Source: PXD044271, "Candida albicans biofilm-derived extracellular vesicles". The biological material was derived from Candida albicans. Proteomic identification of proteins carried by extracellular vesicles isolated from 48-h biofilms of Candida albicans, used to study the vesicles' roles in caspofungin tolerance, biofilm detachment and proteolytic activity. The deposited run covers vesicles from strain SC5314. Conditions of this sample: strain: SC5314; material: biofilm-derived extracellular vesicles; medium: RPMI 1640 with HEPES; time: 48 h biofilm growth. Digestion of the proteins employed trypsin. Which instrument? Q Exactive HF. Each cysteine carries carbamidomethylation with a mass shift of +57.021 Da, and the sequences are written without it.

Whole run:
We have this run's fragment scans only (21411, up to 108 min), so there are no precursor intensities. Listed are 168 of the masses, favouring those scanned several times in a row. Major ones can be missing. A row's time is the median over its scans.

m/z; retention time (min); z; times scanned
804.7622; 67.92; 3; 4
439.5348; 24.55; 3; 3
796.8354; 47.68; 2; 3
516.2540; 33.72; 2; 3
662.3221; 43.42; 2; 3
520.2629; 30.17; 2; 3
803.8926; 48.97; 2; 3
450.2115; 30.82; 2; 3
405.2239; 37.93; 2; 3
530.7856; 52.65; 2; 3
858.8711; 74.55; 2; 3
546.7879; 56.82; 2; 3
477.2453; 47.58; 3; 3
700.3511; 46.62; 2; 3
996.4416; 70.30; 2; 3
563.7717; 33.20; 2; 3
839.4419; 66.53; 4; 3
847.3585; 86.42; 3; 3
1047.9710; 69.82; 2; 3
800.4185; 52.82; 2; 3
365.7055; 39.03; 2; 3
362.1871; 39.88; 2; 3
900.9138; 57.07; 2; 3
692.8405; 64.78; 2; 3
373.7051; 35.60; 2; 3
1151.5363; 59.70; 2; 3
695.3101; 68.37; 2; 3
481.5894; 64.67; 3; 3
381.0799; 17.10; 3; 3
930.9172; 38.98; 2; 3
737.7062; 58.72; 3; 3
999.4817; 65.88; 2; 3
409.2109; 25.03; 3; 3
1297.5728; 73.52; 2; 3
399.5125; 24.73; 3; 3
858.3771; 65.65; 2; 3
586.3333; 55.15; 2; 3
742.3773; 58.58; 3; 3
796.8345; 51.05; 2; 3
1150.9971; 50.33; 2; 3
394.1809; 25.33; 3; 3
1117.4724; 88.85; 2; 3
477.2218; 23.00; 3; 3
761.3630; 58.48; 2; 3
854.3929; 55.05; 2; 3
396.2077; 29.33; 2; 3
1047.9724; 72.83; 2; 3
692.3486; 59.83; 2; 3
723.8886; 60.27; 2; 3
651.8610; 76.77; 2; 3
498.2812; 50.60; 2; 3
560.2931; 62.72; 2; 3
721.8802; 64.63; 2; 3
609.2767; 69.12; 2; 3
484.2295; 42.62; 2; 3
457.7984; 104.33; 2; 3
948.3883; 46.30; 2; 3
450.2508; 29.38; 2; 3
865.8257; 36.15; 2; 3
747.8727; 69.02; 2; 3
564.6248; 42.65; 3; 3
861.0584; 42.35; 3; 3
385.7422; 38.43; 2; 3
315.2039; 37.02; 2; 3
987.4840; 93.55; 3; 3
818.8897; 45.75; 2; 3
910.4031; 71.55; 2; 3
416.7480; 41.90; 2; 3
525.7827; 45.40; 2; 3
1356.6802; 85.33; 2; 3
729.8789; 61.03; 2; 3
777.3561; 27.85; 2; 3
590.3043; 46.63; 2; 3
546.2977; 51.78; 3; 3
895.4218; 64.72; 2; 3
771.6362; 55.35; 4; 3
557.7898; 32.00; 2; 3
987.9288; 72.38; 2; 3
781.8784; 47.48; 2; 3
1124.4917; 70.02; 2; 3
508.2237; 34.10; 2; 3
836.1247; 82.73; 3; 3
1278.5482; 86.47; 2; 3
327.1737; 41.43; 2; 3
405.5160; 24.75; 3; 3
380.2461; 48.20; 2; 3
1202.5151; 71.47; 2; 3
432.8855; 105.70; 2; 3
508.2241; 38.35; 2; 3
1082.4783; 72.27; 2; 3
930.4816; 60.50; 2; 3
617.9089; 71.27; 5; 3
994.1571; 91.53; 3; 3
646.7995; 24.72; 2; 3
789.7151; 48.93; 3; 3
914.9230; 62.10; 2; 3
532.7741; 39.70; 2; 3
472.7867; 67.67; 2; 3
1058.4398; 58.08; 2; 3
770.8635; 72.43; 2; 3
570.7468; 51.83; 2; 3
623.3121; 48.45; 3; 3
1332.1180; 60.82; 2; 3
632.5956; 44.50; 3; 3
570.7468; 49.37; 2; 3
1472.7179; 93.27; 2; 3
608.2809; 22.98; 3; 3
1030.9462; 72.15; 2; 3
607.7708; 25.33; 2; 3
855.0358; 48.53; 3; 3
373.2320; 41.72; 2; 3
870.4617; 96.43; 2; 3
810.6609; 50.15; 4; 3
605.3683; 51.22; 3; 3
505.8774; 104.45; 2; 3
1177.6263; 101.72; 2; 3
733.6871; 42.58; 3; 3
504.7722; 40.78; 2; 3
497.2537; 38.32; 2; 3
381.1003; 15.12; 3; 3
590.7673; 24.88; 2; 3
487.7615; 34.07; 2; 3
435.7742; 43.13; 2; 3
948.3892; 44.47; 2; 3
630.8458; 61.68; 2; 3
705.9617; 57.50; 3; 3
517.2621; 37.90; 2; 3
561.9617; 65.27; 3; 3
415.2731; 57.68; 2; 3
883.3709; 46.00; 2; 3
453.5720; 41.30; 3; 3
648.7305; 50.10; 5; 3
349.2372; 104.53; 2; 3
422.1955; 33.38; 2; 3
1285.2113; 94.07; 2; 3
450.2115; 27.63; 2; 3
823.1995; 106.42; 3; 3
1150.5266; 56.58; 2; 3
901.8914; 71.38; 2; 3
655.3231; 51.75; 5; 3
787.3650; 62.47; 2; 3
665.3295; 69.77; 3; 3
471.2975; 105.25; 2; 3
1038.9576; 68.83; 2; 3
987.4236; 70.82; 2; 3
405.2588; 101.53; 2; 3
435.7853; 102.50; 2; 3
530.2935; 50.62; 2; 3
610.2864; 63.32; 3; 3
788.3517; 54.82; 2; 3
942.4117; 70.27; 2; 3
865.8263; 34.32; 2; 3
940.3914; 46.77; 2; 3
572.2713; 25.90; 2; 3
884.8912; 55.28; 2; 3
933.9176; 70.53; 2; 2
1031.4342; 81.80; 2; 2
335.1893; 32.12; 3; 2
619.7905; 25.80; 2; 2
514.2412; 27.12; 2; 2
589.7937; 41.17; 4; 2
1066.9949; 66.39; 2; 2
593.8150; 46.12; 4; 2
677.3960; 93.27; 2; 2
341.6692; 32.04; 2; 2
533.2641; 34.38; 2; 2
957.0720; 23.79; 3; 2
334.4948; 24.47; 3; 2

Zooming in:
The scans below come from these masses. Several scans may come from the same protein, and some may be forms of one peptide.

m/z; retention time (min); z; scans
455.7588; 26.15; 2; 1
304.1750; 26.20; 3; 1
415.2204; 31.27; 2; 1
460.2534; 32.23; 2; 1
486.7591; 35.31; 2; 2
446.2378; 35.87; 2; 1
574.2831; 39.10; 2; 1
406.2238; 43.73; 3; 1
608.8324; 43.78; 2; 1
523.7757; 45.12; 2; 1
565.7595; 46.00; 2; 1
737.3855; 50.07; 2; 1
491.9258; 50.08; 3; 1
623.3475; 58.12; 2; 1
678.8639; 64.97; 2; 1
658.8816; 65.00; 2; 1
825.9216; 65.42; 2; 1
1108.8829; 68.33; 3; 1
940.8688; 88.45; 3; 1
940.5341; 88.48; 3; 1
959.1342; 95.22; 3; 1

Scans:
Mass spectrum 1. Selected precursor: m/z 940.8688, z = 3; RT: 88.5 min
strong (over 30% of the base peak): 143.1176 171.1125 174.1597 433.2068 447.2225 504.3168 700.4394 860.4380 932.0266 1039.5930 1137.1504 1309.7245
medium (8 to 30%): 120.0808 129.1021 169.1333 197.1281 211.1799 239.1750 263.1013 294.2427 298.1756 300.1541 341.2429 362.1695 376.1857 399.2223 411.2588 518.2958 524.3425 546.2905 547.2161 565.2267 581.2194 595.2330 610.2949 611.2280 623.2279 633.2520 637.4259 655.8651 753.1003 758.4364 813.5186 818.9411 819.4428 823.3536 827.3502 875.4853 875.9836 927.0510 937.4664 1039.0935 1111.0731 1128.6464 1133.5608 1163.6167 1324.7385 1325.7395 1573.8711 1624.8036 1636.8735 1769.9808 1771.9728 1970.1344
Best candidate: AVFDLPVTILINNVGQSHSIPVPFLK at M+2 (good, 90%)
Ions assigned: 120.0808 -> F immonium, 129.1021 -> y1-H2O+, 143.1176 -> a2+, 169.1333 -> PV-CO internal, 171.1125 -> b2+, 197.1281 -> PV internal, 263.1013 -> FD internal, 298.1756 -> PVT internal, 362.1695 -> VFD internal, 376.1857 -> FDL internal, 411.2588 -> LPVT internal, 433.2068 -> b4+, 504.3168 -> y4+, 518.2958 -> a5+, 524.3425 -> PVTIL internal, 546.2905 -> b5+, 637.4259 -> PVTILI internal, 700.4394 -> y6+, 813.5186 -> y7+, 818.9411 -> y15++, 819.4428 -> y15++ 13C, 875.4853 -> y16++, 875.9836 -> y16++ 13C, 932.0266 -> y17++, 1039.0935 -> y19++, 1039.5930 -> y19++ 13C, 1128.6464 -> y21-NH3++, 1137.1504 -> y21++, 1309.7245 -> y12+, 1324.7385 -> y24++, 1636.8735 -> y15+

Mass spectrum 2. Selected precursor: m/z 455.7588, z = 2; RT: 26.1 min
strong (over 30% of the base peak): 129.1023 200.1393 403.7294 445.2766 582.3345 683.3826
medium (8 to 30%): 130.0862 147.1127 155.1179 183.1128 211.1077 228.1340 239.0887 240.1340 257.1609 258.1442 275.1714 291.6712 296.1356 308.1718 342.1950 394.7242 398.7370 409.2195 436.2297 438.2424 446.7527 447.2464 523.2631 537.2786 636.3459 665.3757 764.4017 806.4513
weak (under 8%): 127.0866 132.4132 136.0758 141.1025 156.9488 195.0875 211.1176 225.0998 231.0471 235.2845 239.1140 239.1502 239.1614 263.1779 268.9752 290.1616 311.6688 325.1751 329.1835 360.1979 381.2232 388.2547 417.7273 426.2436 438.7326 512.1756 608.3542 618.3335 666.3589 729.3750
Best candidate: NLTHGIQK (firm, 99%)
Ions assigned: 129.1023 -> y1-H2O+, 130.0862 -> y1-NH3+, 147.1127 -> y1+, 195.0875 -> HG internal, 200.1393 -> a2+, 211.1077 -> b2-NH3+, 211.1176 -> TH-CO internal, 228.1340 -> b2+, 239.1140 -> TH internal, 257.1609 -> y2-H2O+, 258.1442 -> y2-NH3+, 275.1714 -> y2+, 291.6712 -> y5++, 296.1356 -> THG internal, 308.1718 -> HGI internal, 329.1835 -> b3+, 342.1950 -> y6++, 388.2547 -> y3+, 398.7370 -> y7++, 409.2195 -> LTHG internal, 436.2297 -> HGIQ internal, 445.2766 -> y4+, 446.7527 -> prec-H2O++, 447.2464 -> prec-NH3++, 523.2631 -> b5+, 582.3345 -> y5+, 608.3542 -> a6+, 618.3335 -> b6-H2O+, 636.3459 -> b6+, 665.3757 -> y6-H2O+, 666.3589 -> y6-NH3+, 683.3826 -> y6+, 764.4017 -> b7+

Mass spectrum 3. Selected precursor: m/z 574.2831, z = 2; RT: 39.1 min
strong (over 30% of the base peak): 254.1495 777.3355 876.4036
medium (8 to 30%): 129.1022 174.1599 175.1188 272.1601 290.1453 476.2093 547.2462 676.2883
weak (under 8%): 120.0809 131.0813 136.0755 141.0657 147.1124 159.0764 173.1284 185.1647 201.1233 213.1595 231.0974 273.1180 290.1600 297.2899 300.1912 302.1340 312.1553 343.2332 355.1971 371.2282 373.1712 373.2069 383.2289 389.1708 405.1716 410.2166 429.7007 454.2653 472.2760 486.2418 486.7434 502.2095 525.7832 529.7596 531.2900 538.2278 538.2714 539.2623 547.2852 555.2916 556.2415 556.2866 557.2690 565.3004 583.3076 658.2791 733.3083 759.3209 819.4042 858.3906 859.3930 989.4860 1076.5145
Best candidate: ASLVTEAADDR (firm, 99%)
Ions assigned: 131.0813 -> a2+, 141.0657 -> b2-H2O+, 159.0764 -> b2+, 173.1284 -> SL-CO internal, 175.1188 -> y1+, 185.1647 -> LV-CO internal, 201.1233 -> SL internal, 213.1595 -> LV internal, 231.0974 -> TE internal, 254.1495 -> b3-H2O+, 272.1601 -> b3+, 273.1180 -> y2-NH3+, 290.1453 -> y2+, 300.1912 -> SLV internal, 302.1340 -> TEA internal, 343.2332 -> a4+, 371.2282 -> b4+, 373.1712 -> TEAA internal, 389.1708 -> y7++, 405.1716 -> y3+, 429.7007 -> y8-H2O++, 454.2653 -> b5-H2O+, 472.2760 -> b5+, 476.2093 -> y4+, 486.2418 -> y9-H2O++, 486.7434 -> y9-H2O++ 13C, 529.7596 -> y10-H2O++, 547.2462 -> y5+, 583.3076 -> b6-H2O+, 658.2791 -> y6-H2O+, 676.2883 -> y6+, 759.3209 -> y7-H2O+, 777.3355 -> y7+, 858.3906 -> y8-H2O+, 876.4036 -> y8+, 989.4860 -> y9+, 1076.5145 -> y10+

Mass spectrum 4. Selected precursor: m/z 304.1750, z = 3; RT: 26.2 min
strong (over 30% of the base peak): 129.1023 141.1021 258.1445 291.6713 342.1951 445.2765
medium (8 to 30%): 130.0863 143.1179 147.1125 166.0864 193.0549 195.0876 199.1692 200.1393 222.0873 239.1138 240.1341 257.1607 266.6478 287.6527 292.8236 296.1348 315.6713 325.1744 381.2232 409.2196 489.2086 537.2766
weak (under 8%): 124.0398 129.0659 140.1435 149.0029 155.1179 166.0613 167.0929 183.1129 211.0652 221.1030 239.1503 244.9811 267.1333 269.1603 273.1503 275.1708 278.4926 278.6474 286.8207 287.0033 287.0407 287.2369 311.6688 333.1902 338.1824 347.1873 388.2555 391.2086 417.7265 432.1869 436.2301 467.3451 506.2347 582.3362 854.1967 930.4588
Same neutral mass as scan 2, at another charge and at about the same time. Shared peaks include that scan's y1+, y2+, y3+, y4+, y5+, y5++ and y6++.
Best candidate: NLTHGIQK (firm, 99%)
Ions assigned: 129.1023 -> y1-H2O+, 130.0863 -> y1-NH3+, 147.1125 -> y1+, 200.1393 -> a2+, 257.1607 -> y2-H2O+, 258.1445 -> y2-NH3+, 275.1708 -> y2+, 291.6713 -> y5++, 296.1348 -> THG internal, 333.1902 -> y6-H2O++, 342.1951 -> y6++, 388.2555 -> y3+, 409.2196 -> LTHG internal, 436.2301 -> HGIQ internal, 445.2765 -> y4+, 506.2347 -> b5-NH3+, 582.3362 -> y5+

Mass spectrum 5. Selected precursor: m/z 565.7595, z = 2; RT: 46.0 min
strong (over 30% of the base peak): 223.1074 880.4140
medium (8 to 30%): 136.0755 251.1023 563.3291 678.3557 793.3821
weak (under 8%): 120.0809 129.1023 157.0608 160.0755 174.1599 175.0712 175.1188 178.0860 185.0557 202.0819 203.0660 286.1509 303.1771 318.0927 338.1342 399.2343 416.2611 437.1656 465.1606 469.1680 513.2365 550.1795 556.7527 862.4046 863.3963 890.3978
Best candidate: SYSDDFIQR (firm, 99%)
Ions assigned: 120.0809 -> F immonium, 136.0755 -> Y immonium, 175.0712 -> SD-CO internal, 175.1188 -> y1+, 185.0557 -> SD-H2O internal, 203.0660 -> SD internal, 223.1074 -> a2+, 251.1023 -> b2+, 286.1509 -> y2-NH3+, 303.1771 -> y2+, 318.0927 -> SDD internal, 338.1342 -> b3+, 399.2343 -> y3-NH3+, 416.2611 -> y3+, 465.1606 -> SDDF internal, 513.2365 -> y8-H2O++, 550.1795 -> b5-H2O+, 556.7527 -> prec-H2O++, 563.3291 -> y4+, 678.3557 -> y5+, 793.3821 -> y6+, 862.4046 -> y7-H2O+, 863.3963 -> y7-NH3+, 880.4140 -> y7+

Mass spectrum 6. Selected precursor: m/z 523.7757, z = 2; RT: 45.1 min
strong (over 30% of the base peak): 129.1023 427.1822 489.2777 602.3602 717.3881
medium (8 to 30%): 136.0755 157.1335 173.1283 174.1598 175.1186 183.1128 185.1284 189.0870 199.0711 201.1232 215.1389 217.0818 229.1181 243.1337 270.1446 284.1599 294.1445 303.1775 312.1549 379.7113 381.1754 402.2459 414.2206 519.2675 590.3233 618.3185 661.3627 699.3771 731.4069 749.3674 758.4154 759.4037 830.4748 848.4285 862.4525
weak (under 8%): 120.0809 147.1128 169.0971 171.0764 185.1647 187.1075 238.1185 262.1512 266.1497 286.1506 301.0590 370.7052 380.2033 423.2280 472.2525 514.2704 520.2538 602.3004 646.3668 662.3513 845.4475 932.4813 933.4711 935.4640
Best candidate: ESIDLSVQR (firm, 99%)
Ions assigned: 169.0971 -> SV-H2O internal, 173.1283 -> SI-CO internal, 175.1186 -> y1+, 183.1128 -> SI-H2O internal, 187.1075 -> SV internal, 189.0870 -> a2+, 199.0711 -> b2-H2O+, 201.1232 -> SI internal, 217.0818 -> b2+, 229.1181 -> ID internal, 286.1506 -> y2-NH3+, 303.1775 -> y2+, 312.1549 -> b3-H2O+, 402.2459 -> y3+, 427.1822 -> b4-H2O+, 472.2525 -> y4-NH3+, 489.2777 -> y4+, 602.3602 -> y5+, 699.3771 -> y6-H2O+, 717.3881 -> y6+, 830.4748 -> y7+

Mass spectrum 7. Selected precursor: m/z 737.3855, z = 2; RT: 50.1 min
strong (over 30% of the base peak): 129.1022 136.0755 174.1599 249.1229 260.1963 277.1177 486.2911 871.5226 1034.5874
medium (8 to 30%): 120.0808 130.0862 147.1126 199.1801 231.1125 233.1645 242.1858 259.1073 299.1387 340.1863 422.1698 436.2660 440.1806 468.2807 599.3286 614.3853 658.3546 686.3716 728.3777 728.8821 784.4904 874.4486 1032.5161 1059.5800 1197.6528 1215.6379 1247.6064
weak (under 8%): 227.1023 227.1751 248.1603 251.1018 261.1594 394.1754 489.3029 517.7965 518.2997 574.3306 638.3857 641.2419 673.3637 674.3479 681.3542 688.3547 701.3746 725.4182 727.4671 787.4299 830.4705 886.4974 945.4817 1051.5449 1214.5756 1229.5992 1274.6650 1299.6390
Best candidate: EFYYSGLKPEIK (firm, 99%)
Ions assigned: 120.0808 -> F immonium, 129.1022 -> y1-H2O+, 130.0862 -> y1-NH3+, 136.0755 -> Y immonium, 147.1126 -> y1+, 227.1023 -> PE internal, 242.1858 -> y2-H2O+, 249.1229 -> a2+, 251.1018 -> YS internal, 259.1073 -> b2-H2O+, 260.1963 -> y2+, 277.1177 -> b2+, 340.1863 -> PEI internal, 422.1698 -> b3-H2O+, 436.2660 -> y8++, 440.1806 -> b3+, 468.2807 -> y4-H2O+, 486.2911 -> y4+, 517.7965 -> y9++, 518.2997 -> y9++ 13C, 599.3286 -> y10++, 614.3853 -> y5+, 727.4671 -> y6+, 728.3777 -> prec-H2O++, 728.8821 -> prec-H2O++ 13C, 784.4904 -> y7+, 871.5226 -> y8+, 1034.5874 -> y9+, 1197.6528 -> y10+, 1214.5756 -> b10+

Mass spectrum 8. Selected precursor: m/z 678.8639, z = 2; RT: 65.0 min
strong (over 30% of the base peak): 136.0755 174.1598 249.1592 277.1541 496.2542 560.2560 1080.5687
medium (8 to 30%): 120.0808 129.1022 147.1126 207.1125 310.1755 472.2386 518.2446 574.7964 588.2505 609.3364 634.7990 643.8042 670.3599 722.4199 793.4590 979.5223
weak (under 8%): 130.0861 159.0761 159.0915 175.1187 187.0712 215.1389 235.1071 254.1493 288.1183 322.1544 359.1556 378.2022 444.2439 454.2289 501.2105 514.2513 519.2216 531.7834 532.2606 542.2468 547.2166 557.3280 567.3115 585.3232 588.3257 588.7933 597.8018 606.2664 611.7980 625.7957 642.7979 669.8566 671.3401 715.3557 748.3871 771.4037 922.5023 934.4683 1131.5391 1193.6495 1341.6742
Best candidate: YLTGEALIWYK (firm, 99%)
Ions assigned: 129.1022 -> y1-H2O+, 130.0861 -> y1-NH3+, 136.0755 -> Y immonium, 147.1126 -> y1+, 159.0761 -> TG internal, 159.0915 -> W immonium, 187.0712 -> GE internal, 215.1389 -> LT internal, 249.1592 -> a2+, 277.1541 -> b2+, 288.1183 -> TGE internal, 310.1755 -> y2+, 359.1556 -> TGEA internal, 378.2022 -> b3+, 496.2542 -> y3+, 531.7834 -> y9-H2O++, 588.3257 -> y10-H2O++, 609.3364 -> y4+, 669.8566 -> prec-H2O++, 722.4199 -> y5+, 748.3871 -> b7+, 793.4590 -> y6+, 922.5023 -> y7+, 979.5223 -> y8+, 1080.5687 -> y9+, 1193.6495 -> y10+

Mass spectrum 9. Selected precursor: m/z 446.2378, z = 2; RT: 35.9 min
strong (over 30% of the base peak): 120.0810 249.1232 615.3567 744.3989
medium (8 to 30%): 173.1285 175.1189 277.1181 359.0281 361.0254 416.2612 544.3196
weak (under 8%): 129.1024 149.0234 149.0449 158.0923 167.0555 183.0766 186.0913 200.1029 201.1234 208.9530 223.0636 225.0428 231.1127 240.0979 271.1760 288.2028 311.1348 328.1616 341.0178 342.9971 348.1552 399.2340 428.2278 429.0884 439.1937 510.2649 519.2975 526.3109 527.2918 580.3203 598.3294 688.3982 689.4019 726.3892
Best candidate: FEAQQLR (firm, 99%)
Ions assigned: 120.0810 -> F immonium, 158.0923 -> y1-NH3+, 175.1189 -> y1+, 200.1029 -> AQ internal, 249.1232 -> a2+, 271.1760 -> y2-NH3+, 277.1181 -> b2+, 288.2028 -> y2+, 328.1616 -> AQQ internal, 348.1552 -> b3+, 399.2340 -> y3-NH3+, 416.2612 -> y3+, 526.3109 -> y4-H2O+, 527.2918 -> y4-NH3+, 544.3196 -> y4+, 598.3294 -> y5-NH3+, 615.3567 -> y5+, 726.3892 -> y6-H2O+, 744.3989 -> y6+

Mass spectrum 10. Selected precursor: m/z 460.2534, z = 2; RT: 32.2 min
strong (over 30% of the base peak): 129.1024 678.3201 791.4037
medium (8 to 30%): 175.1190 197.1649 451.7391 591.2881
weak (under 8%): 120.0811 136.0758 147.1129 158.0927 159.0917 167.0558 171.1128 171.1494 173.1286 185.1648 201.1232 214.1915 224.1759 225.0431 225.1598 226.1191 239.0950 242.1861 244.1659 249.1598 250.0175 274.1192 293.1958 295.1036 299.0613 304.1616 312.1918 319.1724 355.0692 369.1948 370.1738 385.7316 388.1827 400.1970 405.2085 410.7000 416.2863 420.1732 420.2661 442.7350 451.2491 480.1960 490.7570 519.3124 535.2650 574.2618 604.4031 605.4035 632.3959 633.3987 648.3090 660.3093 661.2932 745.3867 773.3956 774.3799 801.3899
Best candidate: KLSWTER (firm, 99%)
Ions assigned: 158.0927 -> y1-NH3+, 159.0917 -> W immonium, 173.1286 -> LS-CO internal, 175.1190 -> y1+, 201.1232 -> LS internal, 214.1915 -> a2+, 224.1759 -> b2-H2O+, 225.1598 -> b2-NH3+, 242.1861 -> b2+, 274.1192 -> SW internal, 304.1616 -> y2+, 312.1918 -> b3-NH3+, 388.1827 -> y3-NH3+, 405.2085 -> y3+, 451.2491 -> prec-H2O++, 451.7391 -> prec-NH3++, 574.2618 -> y4-NH3+, 591.2881 -> y4+, 660.3093 -> y5-H2O+, 661.2932 -> y5-NH3+, 678.3201 -> y5+, 745.3867 -> b6+, 773.3956 -> y6-H2O+, 774.3799 -> y6-NH3+, 791.4037 -> y6+

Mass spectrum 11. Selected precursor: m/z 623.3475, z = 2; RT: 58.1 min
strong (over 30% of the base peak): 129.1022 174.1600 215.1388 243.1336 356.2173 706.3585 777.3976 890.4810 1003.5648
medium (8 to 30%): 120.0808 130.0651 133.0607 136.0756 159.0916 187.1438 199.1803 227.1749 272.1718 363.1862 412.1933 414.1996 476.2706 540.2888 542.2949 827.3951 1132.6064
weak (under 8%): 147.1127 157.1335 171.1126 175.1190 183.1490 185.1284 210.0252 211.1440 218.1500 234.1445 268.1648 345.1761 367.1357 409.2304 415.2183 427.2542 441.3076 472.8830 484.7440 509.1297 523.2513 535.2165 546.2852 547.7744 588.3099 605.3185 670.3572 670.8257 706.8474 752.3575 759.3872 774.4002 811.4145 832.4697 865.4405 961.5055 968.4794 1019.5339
Best candidate: LELIATEIESK (firm, 99%)
Ions assigned: 129.1022 -> y1-H2O+, 147.1127 -> y1+, 157.1335 -> IA-CO internal, 185.1284 -> IA internal, 199.1803 -> LI-CO internal, 215.1388 -> a2+, 227.1749 -> LI internal, 234.1445 -> y2+, 243.1336 -> b2+, 345.1761 -> y3-H2O+, 356.2173 -> b3+, 363.1862 -> y3+, 415.2183 -> IATE internal, 427.2542 -> ELIA internal, 476.2706 -> y4+, 605.3185 -> y5+, 706.3585 -> y6+, 759.3872 -> y7-H2O+, 777.3976 -> y7+, 890.4810 -> y8+, 1003.5648 -> y9+, 1132.6064 -> y10+

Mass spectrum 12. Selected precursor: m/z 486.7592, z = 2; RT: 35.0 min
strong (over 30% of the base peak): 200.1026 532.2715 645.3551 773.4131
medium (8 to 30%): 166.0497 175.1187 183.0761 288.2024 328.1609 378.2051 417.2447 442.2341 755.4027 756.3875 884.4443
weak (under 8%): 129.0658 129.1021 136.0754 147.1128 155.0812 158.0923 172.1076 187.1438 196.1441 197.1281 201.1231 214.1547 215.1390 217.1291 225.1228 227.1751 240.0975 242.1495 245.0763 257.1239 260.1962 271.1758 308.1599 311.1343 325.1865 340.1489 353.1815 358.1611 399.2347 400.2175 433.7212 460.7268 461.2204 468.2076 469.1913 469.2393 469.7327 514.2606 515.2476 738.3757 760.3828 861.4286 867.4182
Best candidate: AQQIDEIR (firm, 99%)
Ions assigned: 158.0923 -> y1-NH3+, 172.1076 -> a2+, 175.1187 -> y1+, 183.0761 -> b2-NH3+, 200.1026 -> b2+, 214.1547 -> QI-CO internal, 242.1495 -> QI internal, 245.0763 -> DE internal, 257.1239 -> QQ internal, 271.1758 -> y2-NH3+, 288.2024 -> y2+, 311.1343 -> b3-NH3+, 328.1609 -> b3+, 340.1489 -> IDE-H2O internal, 358.1611 -> IDE internal, 378.2051 -> y6-H2O++, 399.2347 -> y3-H2O+, 400.2175 -> y3-NH3+, 417.2447 -> y3+, 442.2341 -> y7-H2O++, 514.2606 -> y4-H2O+, 515.2476 -> y4-NH3+, 532.2715 -> y4+, 645.3551 -> y5+, 755.4027 -> y6-H2O+, 756.3875 -> y6-NH3+, 773.4131 -> y6+, 884.4443 -> y7-NH3+

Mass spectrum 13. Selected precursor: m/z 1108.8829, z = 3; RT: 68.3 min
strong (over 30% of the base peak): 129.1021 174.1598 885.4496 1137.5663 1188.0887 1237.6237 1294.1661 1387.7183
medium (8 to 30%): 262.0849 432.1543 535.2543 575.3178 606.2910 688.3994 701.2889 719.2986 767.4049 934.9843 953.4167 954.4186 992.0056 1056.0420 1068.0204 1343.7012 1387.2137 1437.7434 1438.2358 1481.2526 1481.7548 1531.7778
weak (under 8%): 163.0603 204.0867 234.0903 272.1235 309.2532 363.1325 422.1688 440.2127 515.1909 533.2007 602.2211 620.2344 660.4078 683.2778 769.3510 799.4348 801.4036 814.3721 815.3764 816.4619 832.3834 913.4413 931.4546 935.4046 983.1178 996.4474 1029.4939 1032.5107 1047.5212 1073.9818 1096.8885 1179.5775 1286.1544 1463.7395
Best candidate: TCTSTSVLVTYQNVPAGYRPFVDAYVSATR at M+1 (firm, 98%)
Ions assigned: 234.0903 -> a2+, 262.0849 -> b2+, 363.1325 -> b3+, 432.1543 -> b4-H2O+, 533.2007 -> b5-H2O+, 620.2344 -> b6-H2O+, 719.2986 -> b7-H2O+, 767.4049 -> y7+, 801.4036 -> y14++, 832.3834 -> b8-H2O+, 885.4496 -> y16++, 931.4546 -> b9-H2O+, 934.9843 -> y17++, 992.0056 -> y18++, 1047.5212 -> y19-NH3++, 1056.0420 -> y19++, 1137.5663 -> y20++, 1179.5775 -> y21-NH3++, 1188.0887 -> y21++, 1237.6237 -> y22++, 1294.1661 -> y23++, 1343.7012 -> y24++, 1387.2137 -> y25++, 1387.7183 -> y25++ 13C, 1437.7434 -> y26++, 1438.2358 -> y26++ 13C, 1481.2526 -> y27++, 1481.7548 -> y27++ 13C, 1531.7778 -> y28++

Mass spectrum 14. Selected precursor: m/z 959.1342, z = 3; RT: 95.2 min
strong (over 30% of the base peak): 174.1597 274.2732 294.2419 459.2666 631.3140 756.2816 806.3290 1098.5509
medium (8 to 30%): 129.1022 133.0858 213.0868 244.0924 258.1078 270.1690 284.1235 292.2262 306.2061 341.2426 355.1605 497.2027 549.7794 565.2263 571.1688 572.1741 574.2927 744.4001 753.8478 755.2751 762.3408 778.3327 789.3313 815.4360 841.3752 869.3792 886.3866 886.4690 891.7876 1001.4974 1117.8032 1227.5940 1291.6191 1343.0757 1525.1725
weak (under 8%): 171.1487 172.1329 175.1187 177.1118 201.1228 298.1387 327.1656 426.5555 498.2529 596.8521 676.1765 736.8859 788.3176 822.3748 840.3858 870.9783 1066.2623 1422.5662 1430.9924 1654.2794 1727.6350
Best candidate: no reliable match

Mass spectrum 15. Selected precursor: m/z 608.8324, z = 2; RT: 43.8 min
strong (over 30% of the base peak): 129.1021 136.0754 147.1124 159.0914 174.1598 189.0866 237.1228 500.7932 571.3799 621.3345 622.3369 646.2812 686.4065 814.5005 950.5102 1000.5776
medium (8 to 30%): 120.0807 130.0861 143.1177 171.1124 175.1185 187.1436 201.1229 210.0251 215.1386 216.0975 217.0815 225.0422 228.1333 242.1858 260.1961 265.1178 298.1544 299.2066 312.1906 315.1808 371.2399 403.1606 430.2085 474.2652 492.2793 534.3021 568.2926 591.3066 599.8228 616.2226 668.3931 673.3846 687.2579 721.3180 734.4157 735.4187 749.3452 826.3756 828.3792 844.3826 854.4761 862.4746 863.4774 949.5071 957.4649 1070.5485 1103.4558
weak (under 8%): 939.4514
Best candidate: SEWKDPTLLK (firm, 99%)
Ions assigned: 129.1021 -> y1-H2O+, 130.0861 -> y1-NH3+, 147.1124 -> y1+, 159.0914 -> W immonium, 187.1436 -> TL-CO internal, 189.0866 -> a2+, 215.1386 -> TL internal, 217.0815 -> b2+, 242.1858 -> y2-H2O+, 260.1961 -> y2+, 312.1906 -> PTL internal, 315.1808 -> WK internal, 403.1606 -> b3+, 430.2085 -> WKD internal, 492.2793 -> y8-NH3++, 500.7932 -> y8++, 571.3799 -> y5+, 599.8228 -> prec-H2O++, 646.2812 -> b5+, 668.3931 -> y6-H2O+, 686.4065 -> y6+, 814.5005 -> y7+, 826.3756 -> b7-H2O+, 844.3826 -> b7+, 939.4514 -> b8-H2O+, 957.4649 -> b8+, 1000.5776 -> y8+, 1070.5485 -> b9+

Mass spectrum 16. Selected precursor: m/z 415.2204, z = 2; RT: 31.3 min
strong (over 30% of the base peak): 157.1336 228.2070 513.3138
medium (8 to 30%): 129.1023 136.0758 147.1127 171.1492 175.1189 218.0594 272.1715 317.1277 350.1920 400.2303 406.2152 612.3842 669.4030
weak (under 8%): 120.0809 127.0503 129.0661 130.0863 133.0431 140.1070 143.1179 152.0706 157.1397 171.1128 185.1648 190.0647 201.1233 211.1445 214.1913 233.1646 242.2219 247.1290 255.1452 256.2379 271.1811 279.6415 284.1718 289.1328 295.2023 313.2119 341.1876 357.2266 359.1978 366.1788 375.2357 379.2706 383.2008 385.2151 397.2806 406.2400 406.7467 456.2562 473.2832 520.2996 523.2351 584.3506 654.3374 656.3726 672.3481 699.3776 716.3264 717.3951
Best candidate: CGVIQPR (firm, 99%)
Ions assigned: 133.0431 -> a1+, 175.1189 -> y1+, 190.0647 -> a2+, 218.0594 -> b2+, 255.1452 -> y2-NH3+, 272.1715 -> y2+, 289.1328 -> a3+, 317.1277 -> b3+, 383.2008 -> y3-NH3+, 400.2303 -> y3+, 406.2152 -> prec-H2O++, 513.3138 -> y4+, 612.3842 -> y5+, 669.4030 -> y6+

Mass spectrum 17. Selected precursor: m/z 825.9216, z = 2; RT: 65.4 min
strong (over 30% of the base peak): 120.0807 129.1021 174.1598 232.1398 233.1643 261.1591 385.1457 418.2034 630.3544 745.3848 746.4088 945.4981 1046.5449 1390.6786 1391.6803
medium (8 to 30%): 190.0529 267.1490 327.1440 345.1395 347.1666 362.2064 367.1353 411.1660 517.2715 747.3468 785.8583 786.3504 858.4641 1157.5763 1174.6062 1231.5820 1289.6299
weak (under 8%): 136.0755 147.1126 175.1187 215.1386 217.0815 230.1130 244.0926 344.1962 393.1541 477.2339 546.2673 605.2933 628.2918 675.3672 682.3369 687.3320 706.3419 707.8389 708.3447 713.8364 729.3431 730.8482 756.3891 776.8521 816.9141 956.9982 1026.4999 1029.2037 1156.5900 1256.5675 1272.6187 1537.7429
Best candidate: FITDQTSIDLVADGR (firm, 99%)
Ions assigned: 120.0807 -> F immonium, 175.1187 -> y1+, 215.1386 -> IT internal, 217.0815 -> TD internal, 230.1130 -> QT internal, 232.1398 -> y2+, 233.1643 -> a2+, 244.0926 -> DQ internal, 261.1591 -> b2+, 344.1962 -> b3-H2O+, 345.1395 -> TDQ internal, 347.1666 -> y3+, 362.2064 -> b3+, 418.2034 -> y4+, 477.2339 -> b4+, 517.2715 -> y5+, 605.2933 -> b5+, 630.3544 -> y6+, 687.3320 -> y13-NH3++, 706.3419 -> b6+, 745.3848 -> y7+, 816.9141 -> prec-H2O++, 858.4641 -> y8+, 945.4981 -> y9+, 1046.5449 -> y10+, 1156.5900 -> y11-H2O+, 1157.5763 -> y11-NH3+, 1174.6062 -> y11+, 1289.6299 -> y12+, 1390.6786 -> y13+, 1391.6803 -> y13+ 13C

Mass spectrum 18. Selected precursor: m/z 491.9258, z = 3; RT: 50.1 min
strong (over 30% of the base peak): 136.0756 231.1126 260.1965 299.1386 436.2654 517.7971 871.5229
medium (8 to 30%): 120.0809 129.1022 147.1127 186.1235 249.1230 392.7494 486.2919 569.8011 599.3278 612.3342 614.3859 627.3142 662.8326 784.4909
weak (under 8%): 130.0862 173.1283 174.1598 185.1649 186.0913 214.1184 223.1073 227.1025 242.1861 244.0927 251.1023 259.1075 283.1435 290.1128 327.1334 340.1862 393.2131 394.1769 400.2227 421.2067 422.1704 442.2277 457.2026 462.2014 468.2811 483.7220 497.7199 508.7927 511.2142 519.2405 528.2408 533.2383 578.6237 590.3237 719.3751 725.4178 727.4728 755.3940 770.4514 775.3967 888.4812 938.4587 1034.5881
Same neutral mass as scan 7, in a different charge state and at about the same time. Recurring here: scan 7's y5+, y6+, y7+, y8+, y8++, y9+, y9++ and y10++.
Best candidate: EFYYSGLKPEIK (firm, 99%)
Ions assigned: 120.0809 -> F immonium, 129.1022 -> y1-H2O+, 130.0862 -> y1-NH3+, 136.0756 -> Y immonium, 147.1127 -> y1+, 223.1073 -> YS-CO internal, 227.1025 -> PE internal, 242.1861 -> y2-H2O+, 249.1230 -> a2+, 251.1023 -> YS internal, 259.1075 -> b2-H2O+, 260.1965 -> y2+, 299.1386 -> YY-CO internal, 327.1334 -> YY internal, 340.1862 -> PEI internal, 392.7494 -> y7++, 421.2067 -> YSGL internal, 422.1704 -> b3-H2O+, 436.2654 -> y8++, 468.2811 -> y4-H2O+, 486.2919 -> y4+, 508.7927 -> y9-H2O++, 517.7971 -> y9++, 590.3237 -> y10-H2O++, 599.3278 -> y10++, 614.3859 -> y5+, 727.4728 -> y6+, 784.4909 -> y7+, 871.5229 -> y8+, 1034.5881 -> y9+

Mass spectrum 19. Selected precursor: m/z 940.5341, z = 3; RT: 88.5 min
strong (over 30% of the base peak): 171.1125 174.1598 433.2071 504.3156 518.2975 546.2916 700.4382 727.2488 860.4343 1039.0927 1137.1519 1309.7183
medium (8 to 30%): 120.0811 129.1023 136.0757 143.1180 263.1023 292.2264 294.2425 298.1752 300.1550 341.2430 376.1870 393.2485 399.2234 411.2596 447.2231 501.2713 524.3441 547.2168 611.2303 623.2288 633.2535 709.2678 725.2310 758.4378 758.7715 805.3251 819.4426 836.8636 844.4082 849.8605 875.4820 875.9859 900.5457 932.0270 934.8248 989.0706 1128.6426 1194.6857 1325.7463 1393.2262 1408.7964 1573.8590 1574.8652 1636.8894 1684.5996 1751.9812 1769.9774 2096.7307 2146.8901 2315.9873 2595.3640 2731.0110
Best candidate: AVFDLPVTILINNVGQSHSIPVPFLK at M+1 (good, 90%)
Ions assigned: 120.0811 -> F immonium, 129.1023 -> y1-H2O+, 143.1180 -> a2+, 171.1125 -> b2+, 263.1023 -> FD internal, 298.1752 -> PVT internal, 376.1870 -> FDL internal, 411.2596 -> LPVT internal, 433.2071 -> b4+, 504.3156 -> y4+, 518.2975 -> a5+, 524.3441 -> PVTIL internal, 546.2916 -> b5+, 700.4382 -> y6+, 875.4820 -> y16++, 875.9859 -> y16++ 13C, 900.5457 -> y8+, 932.0270 -> y17++, 1039.0927 -> y19++, 1128.6426 -> y21-NH3++, 1137.1519 -> y21++, 1309.7183 -> y12+, 1408.7964 -> y13+, 1636.8894 -> y15+

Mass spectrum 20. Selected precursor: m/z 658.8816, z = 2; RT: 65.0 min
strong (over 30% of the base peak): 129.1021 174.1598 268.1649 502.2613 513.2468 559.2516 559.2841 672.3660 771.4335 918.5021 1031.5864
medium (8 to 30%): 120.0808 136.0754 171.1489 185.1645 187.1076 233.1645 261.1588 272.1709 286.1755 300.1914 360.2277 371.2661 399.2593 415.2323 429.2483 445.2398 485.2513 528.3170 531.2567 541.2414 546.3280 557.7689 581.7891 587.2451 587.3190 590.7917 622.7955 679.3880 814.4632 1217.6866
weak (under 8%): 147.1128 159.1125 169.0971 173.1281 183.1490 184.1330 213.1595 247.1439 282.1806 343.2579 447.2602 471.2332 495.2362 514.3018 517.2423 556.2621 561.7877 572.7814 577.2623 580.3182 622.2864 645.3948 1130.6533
Best candidate: VSVIFVLGGPGSGK (firm, 99%)
Ions assigned: 120.0808 -> F immonium, 129.1021 -> y1-H2O+, 147.1128 -> y1+, 159.1125 -> a2+, 169.0971 -> b2-H2O+, 185.1645 -> VI-CO internal, 187.1076 -> b2+, 213.1595 -> VI internal, 233.1645 -> IF-CO internal, 247.1439 -> FV internal, 261.1588 -> IF internal, 268.1649 -> b3-H2O+, 282.1806 -> SVI-H2O internal, 286.1755 -> b3+, 300.1914 -> SVI internal, 360.2277 -> VIF internal, 371.2661 -> a4+, 399.2593 -> b4+, 445.2398 -> y5+, 447.2602 -> SVIF internal, 502.2613 -> y6+, 528.3170 -> b5-H2O+, 546.3280 -> b5+, 559.2841 -> y7+, 645.3948 -> b6+, 672.3660 -> y8+, 771.4335 -> y9+, 918.5021 -> y10+, 1031.5864 -> y11+, 1130.6533 -> y12+, 1217.6866 -> y13+

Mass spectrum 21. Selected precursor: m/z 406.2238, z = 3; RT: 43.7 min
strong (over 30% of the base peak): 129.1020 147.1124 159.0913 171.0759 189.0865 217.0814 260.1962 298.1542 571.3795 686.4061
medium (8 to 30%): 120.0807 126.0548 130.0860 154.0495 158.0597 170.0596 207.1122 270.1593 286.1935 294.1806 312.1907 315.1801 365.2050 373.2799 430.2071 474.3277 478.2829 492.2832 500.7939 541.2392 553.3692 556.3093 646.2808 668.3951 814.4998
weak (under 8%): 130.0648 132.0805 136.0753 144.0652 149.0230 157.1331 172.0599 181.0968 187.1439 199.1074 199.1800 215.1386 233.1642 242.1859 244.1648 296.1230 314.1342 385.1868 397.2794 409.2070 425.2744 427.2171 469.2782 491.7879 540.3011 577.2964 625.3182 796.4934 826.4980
The same neutral mass as scan 15, in a different charge state and at about the same time. The peaks in common include that scan's b2+, b5+, y1+, y2+, y5+, y6+, y7+ and y8++.
Best candidate: SEWKDPTLLK (firm, 99%)
Ions assigned: 129.1020 -> y1-H2O+, 130.0860 -> y1-NH3+, 147.1124 -> y1+, 159.0913 -> W immonium, 181.0968 -> PT-H2O internal, 187.1439 -> y3++, 189.0865 -> a2+, 199.1074 -> PT internal, 215.1386 -> TL internal, 217.0814 -> b2+, 242.1859 -> y2-H2O+, 260.1962 -> y2+, 286.1935 -> y5++, 294.1806 -> PTL-H2O internal, 296.1230 -> DPT-H2O internal, 312.1907 -> PTL internal, 314.1342 -> DPT internal, 315.1801 -> WK internal, 373.2799 -> y3+, 425.2744 -> PTLL internal, 427.2171 -> DPTL internal, 430.2071 -> WKD internal, 474.3277 -> y4+, 491.7879 -> y8-H2O++, 492.2832 -> y8-NH3++, 500.7939 -> y8++, 553.3692 -> y5-H2O+, 556.3093 -> y9-H2O++, 571.3795 -> y5+, 646.2808 -> b5+, 668.3951 -> y6-H2O+, 686.4061 -> y6+, 796.4934 -> y7-H2O+, 814.4998 -> y7+

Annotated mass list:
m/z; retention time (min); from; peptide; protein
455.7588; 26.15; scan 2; NLTHGIQK; Ty3 transposon capsid-like protein domain-containing protein (A0A1D8PC75)
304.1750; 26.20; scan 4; NLTHGIQK; Ty3 transposon capsid-like protein domain-containing protein (A0A1D8PC75)
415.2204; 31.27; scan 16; CGVIQPR; RPS22A
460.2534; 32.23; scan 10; KLSWTER; Ty3 transposon capsid-like protein domain-containing protein (A0A1D8PC75)
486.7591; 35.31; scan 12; AQQIDEIR; Ty3 transposon capsid-like protein domain-containing protein (A0A1D8PC75)
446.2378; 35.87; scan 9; FEAQQLR; Ty3 transposon capsid-like protein domain-containing protein (A0A1D8PC75)
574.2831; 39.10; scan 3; ASLVTEAADDR; Ty3 transposon capsid-like protein domain-containing protein (A0A1D8PC75)
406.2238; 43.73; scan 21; SEWKDPTLLK; Ty3 transposon capsid-like protein domain-containing protein (A0A1D8PC75)
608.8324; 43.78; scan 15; SEWKDPTLLK; Ty3 transposon capsid-like protein domain-containing protein (A0A1D8PC75)
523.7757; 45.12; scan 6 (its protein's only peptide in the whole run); ESIDLSVQR; ERG9 (rests on one peptide)
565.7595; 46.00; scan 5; SYSDDFIQR; Ty3 transposon capsid-like protein domain-containing protein (A0A1D8PC75)
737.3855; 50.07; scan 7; EFYYSGLKPEIK; Ty3 transposon capsid-like protein domain-containing protein (A0A1D8PC75)
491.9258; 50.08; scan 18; EFYYSGLKPEIK; Ty3 transposon capsid-like protein domain-containing protein (A0A1D8PC75)
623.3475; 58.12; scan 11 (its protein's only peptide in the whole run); LELIATEIESK; CAALFM_CR06070WA (rests on one peptide)
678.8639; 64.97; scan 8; YLTGEALIWYK; Ty3 transposon capsid-like protein domain-containing protein (A0A1D8PC75)
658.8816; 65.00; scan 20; VSVIFVLGGPGSGK; URA6
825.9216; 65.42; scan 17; FITDQTSIDLVADGR; ALS4
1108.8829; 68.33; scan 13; TCTSTSVLVTYQNVPAGYRPFVDAYVSATR at M+1; ALS4
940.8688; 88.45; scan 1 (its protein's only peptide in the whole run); AVFDLPVTILINNVGQSHSIPVPFLK at M+2; CAALFM_CR06070WA (rests on one peptide)
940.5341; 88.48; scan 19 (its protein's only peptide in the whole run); AVFDLPVTILINNVGQSHSIPVPFLK at M+1; CAALFM_CR06070WA (rests on one peptide)
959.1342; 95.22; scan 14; unknown; -

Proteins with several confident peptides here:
- Scans 1, 11 and 19: 2 peptides of Very-long-chain 3-oxoacyl-CoA reductase (CAALFM_CR06070WA, Q59V93). These scans cover residues 98-108 and 134-159 of its 349 residues.
- Scans 2, 3, 4, 5, 7, 8, 9, 10, 12, 15, 18 and 21: 9 peptides of Ty3 transposon capsid-like protein domain-containing protein (CAALFM_C100270WA, A0A1D8PC75). These scans cover residues 90-100, 127-141, 146-154, 160-192, 202-209 and 260-266 of its 300 residues.
- Scans 13 and 17: 2 peptides of Agglutinin-like protein 4 (ALS4, A0A1D8PQB9). These scans cover residues 77-91 and 255-284 of its 2100 residues.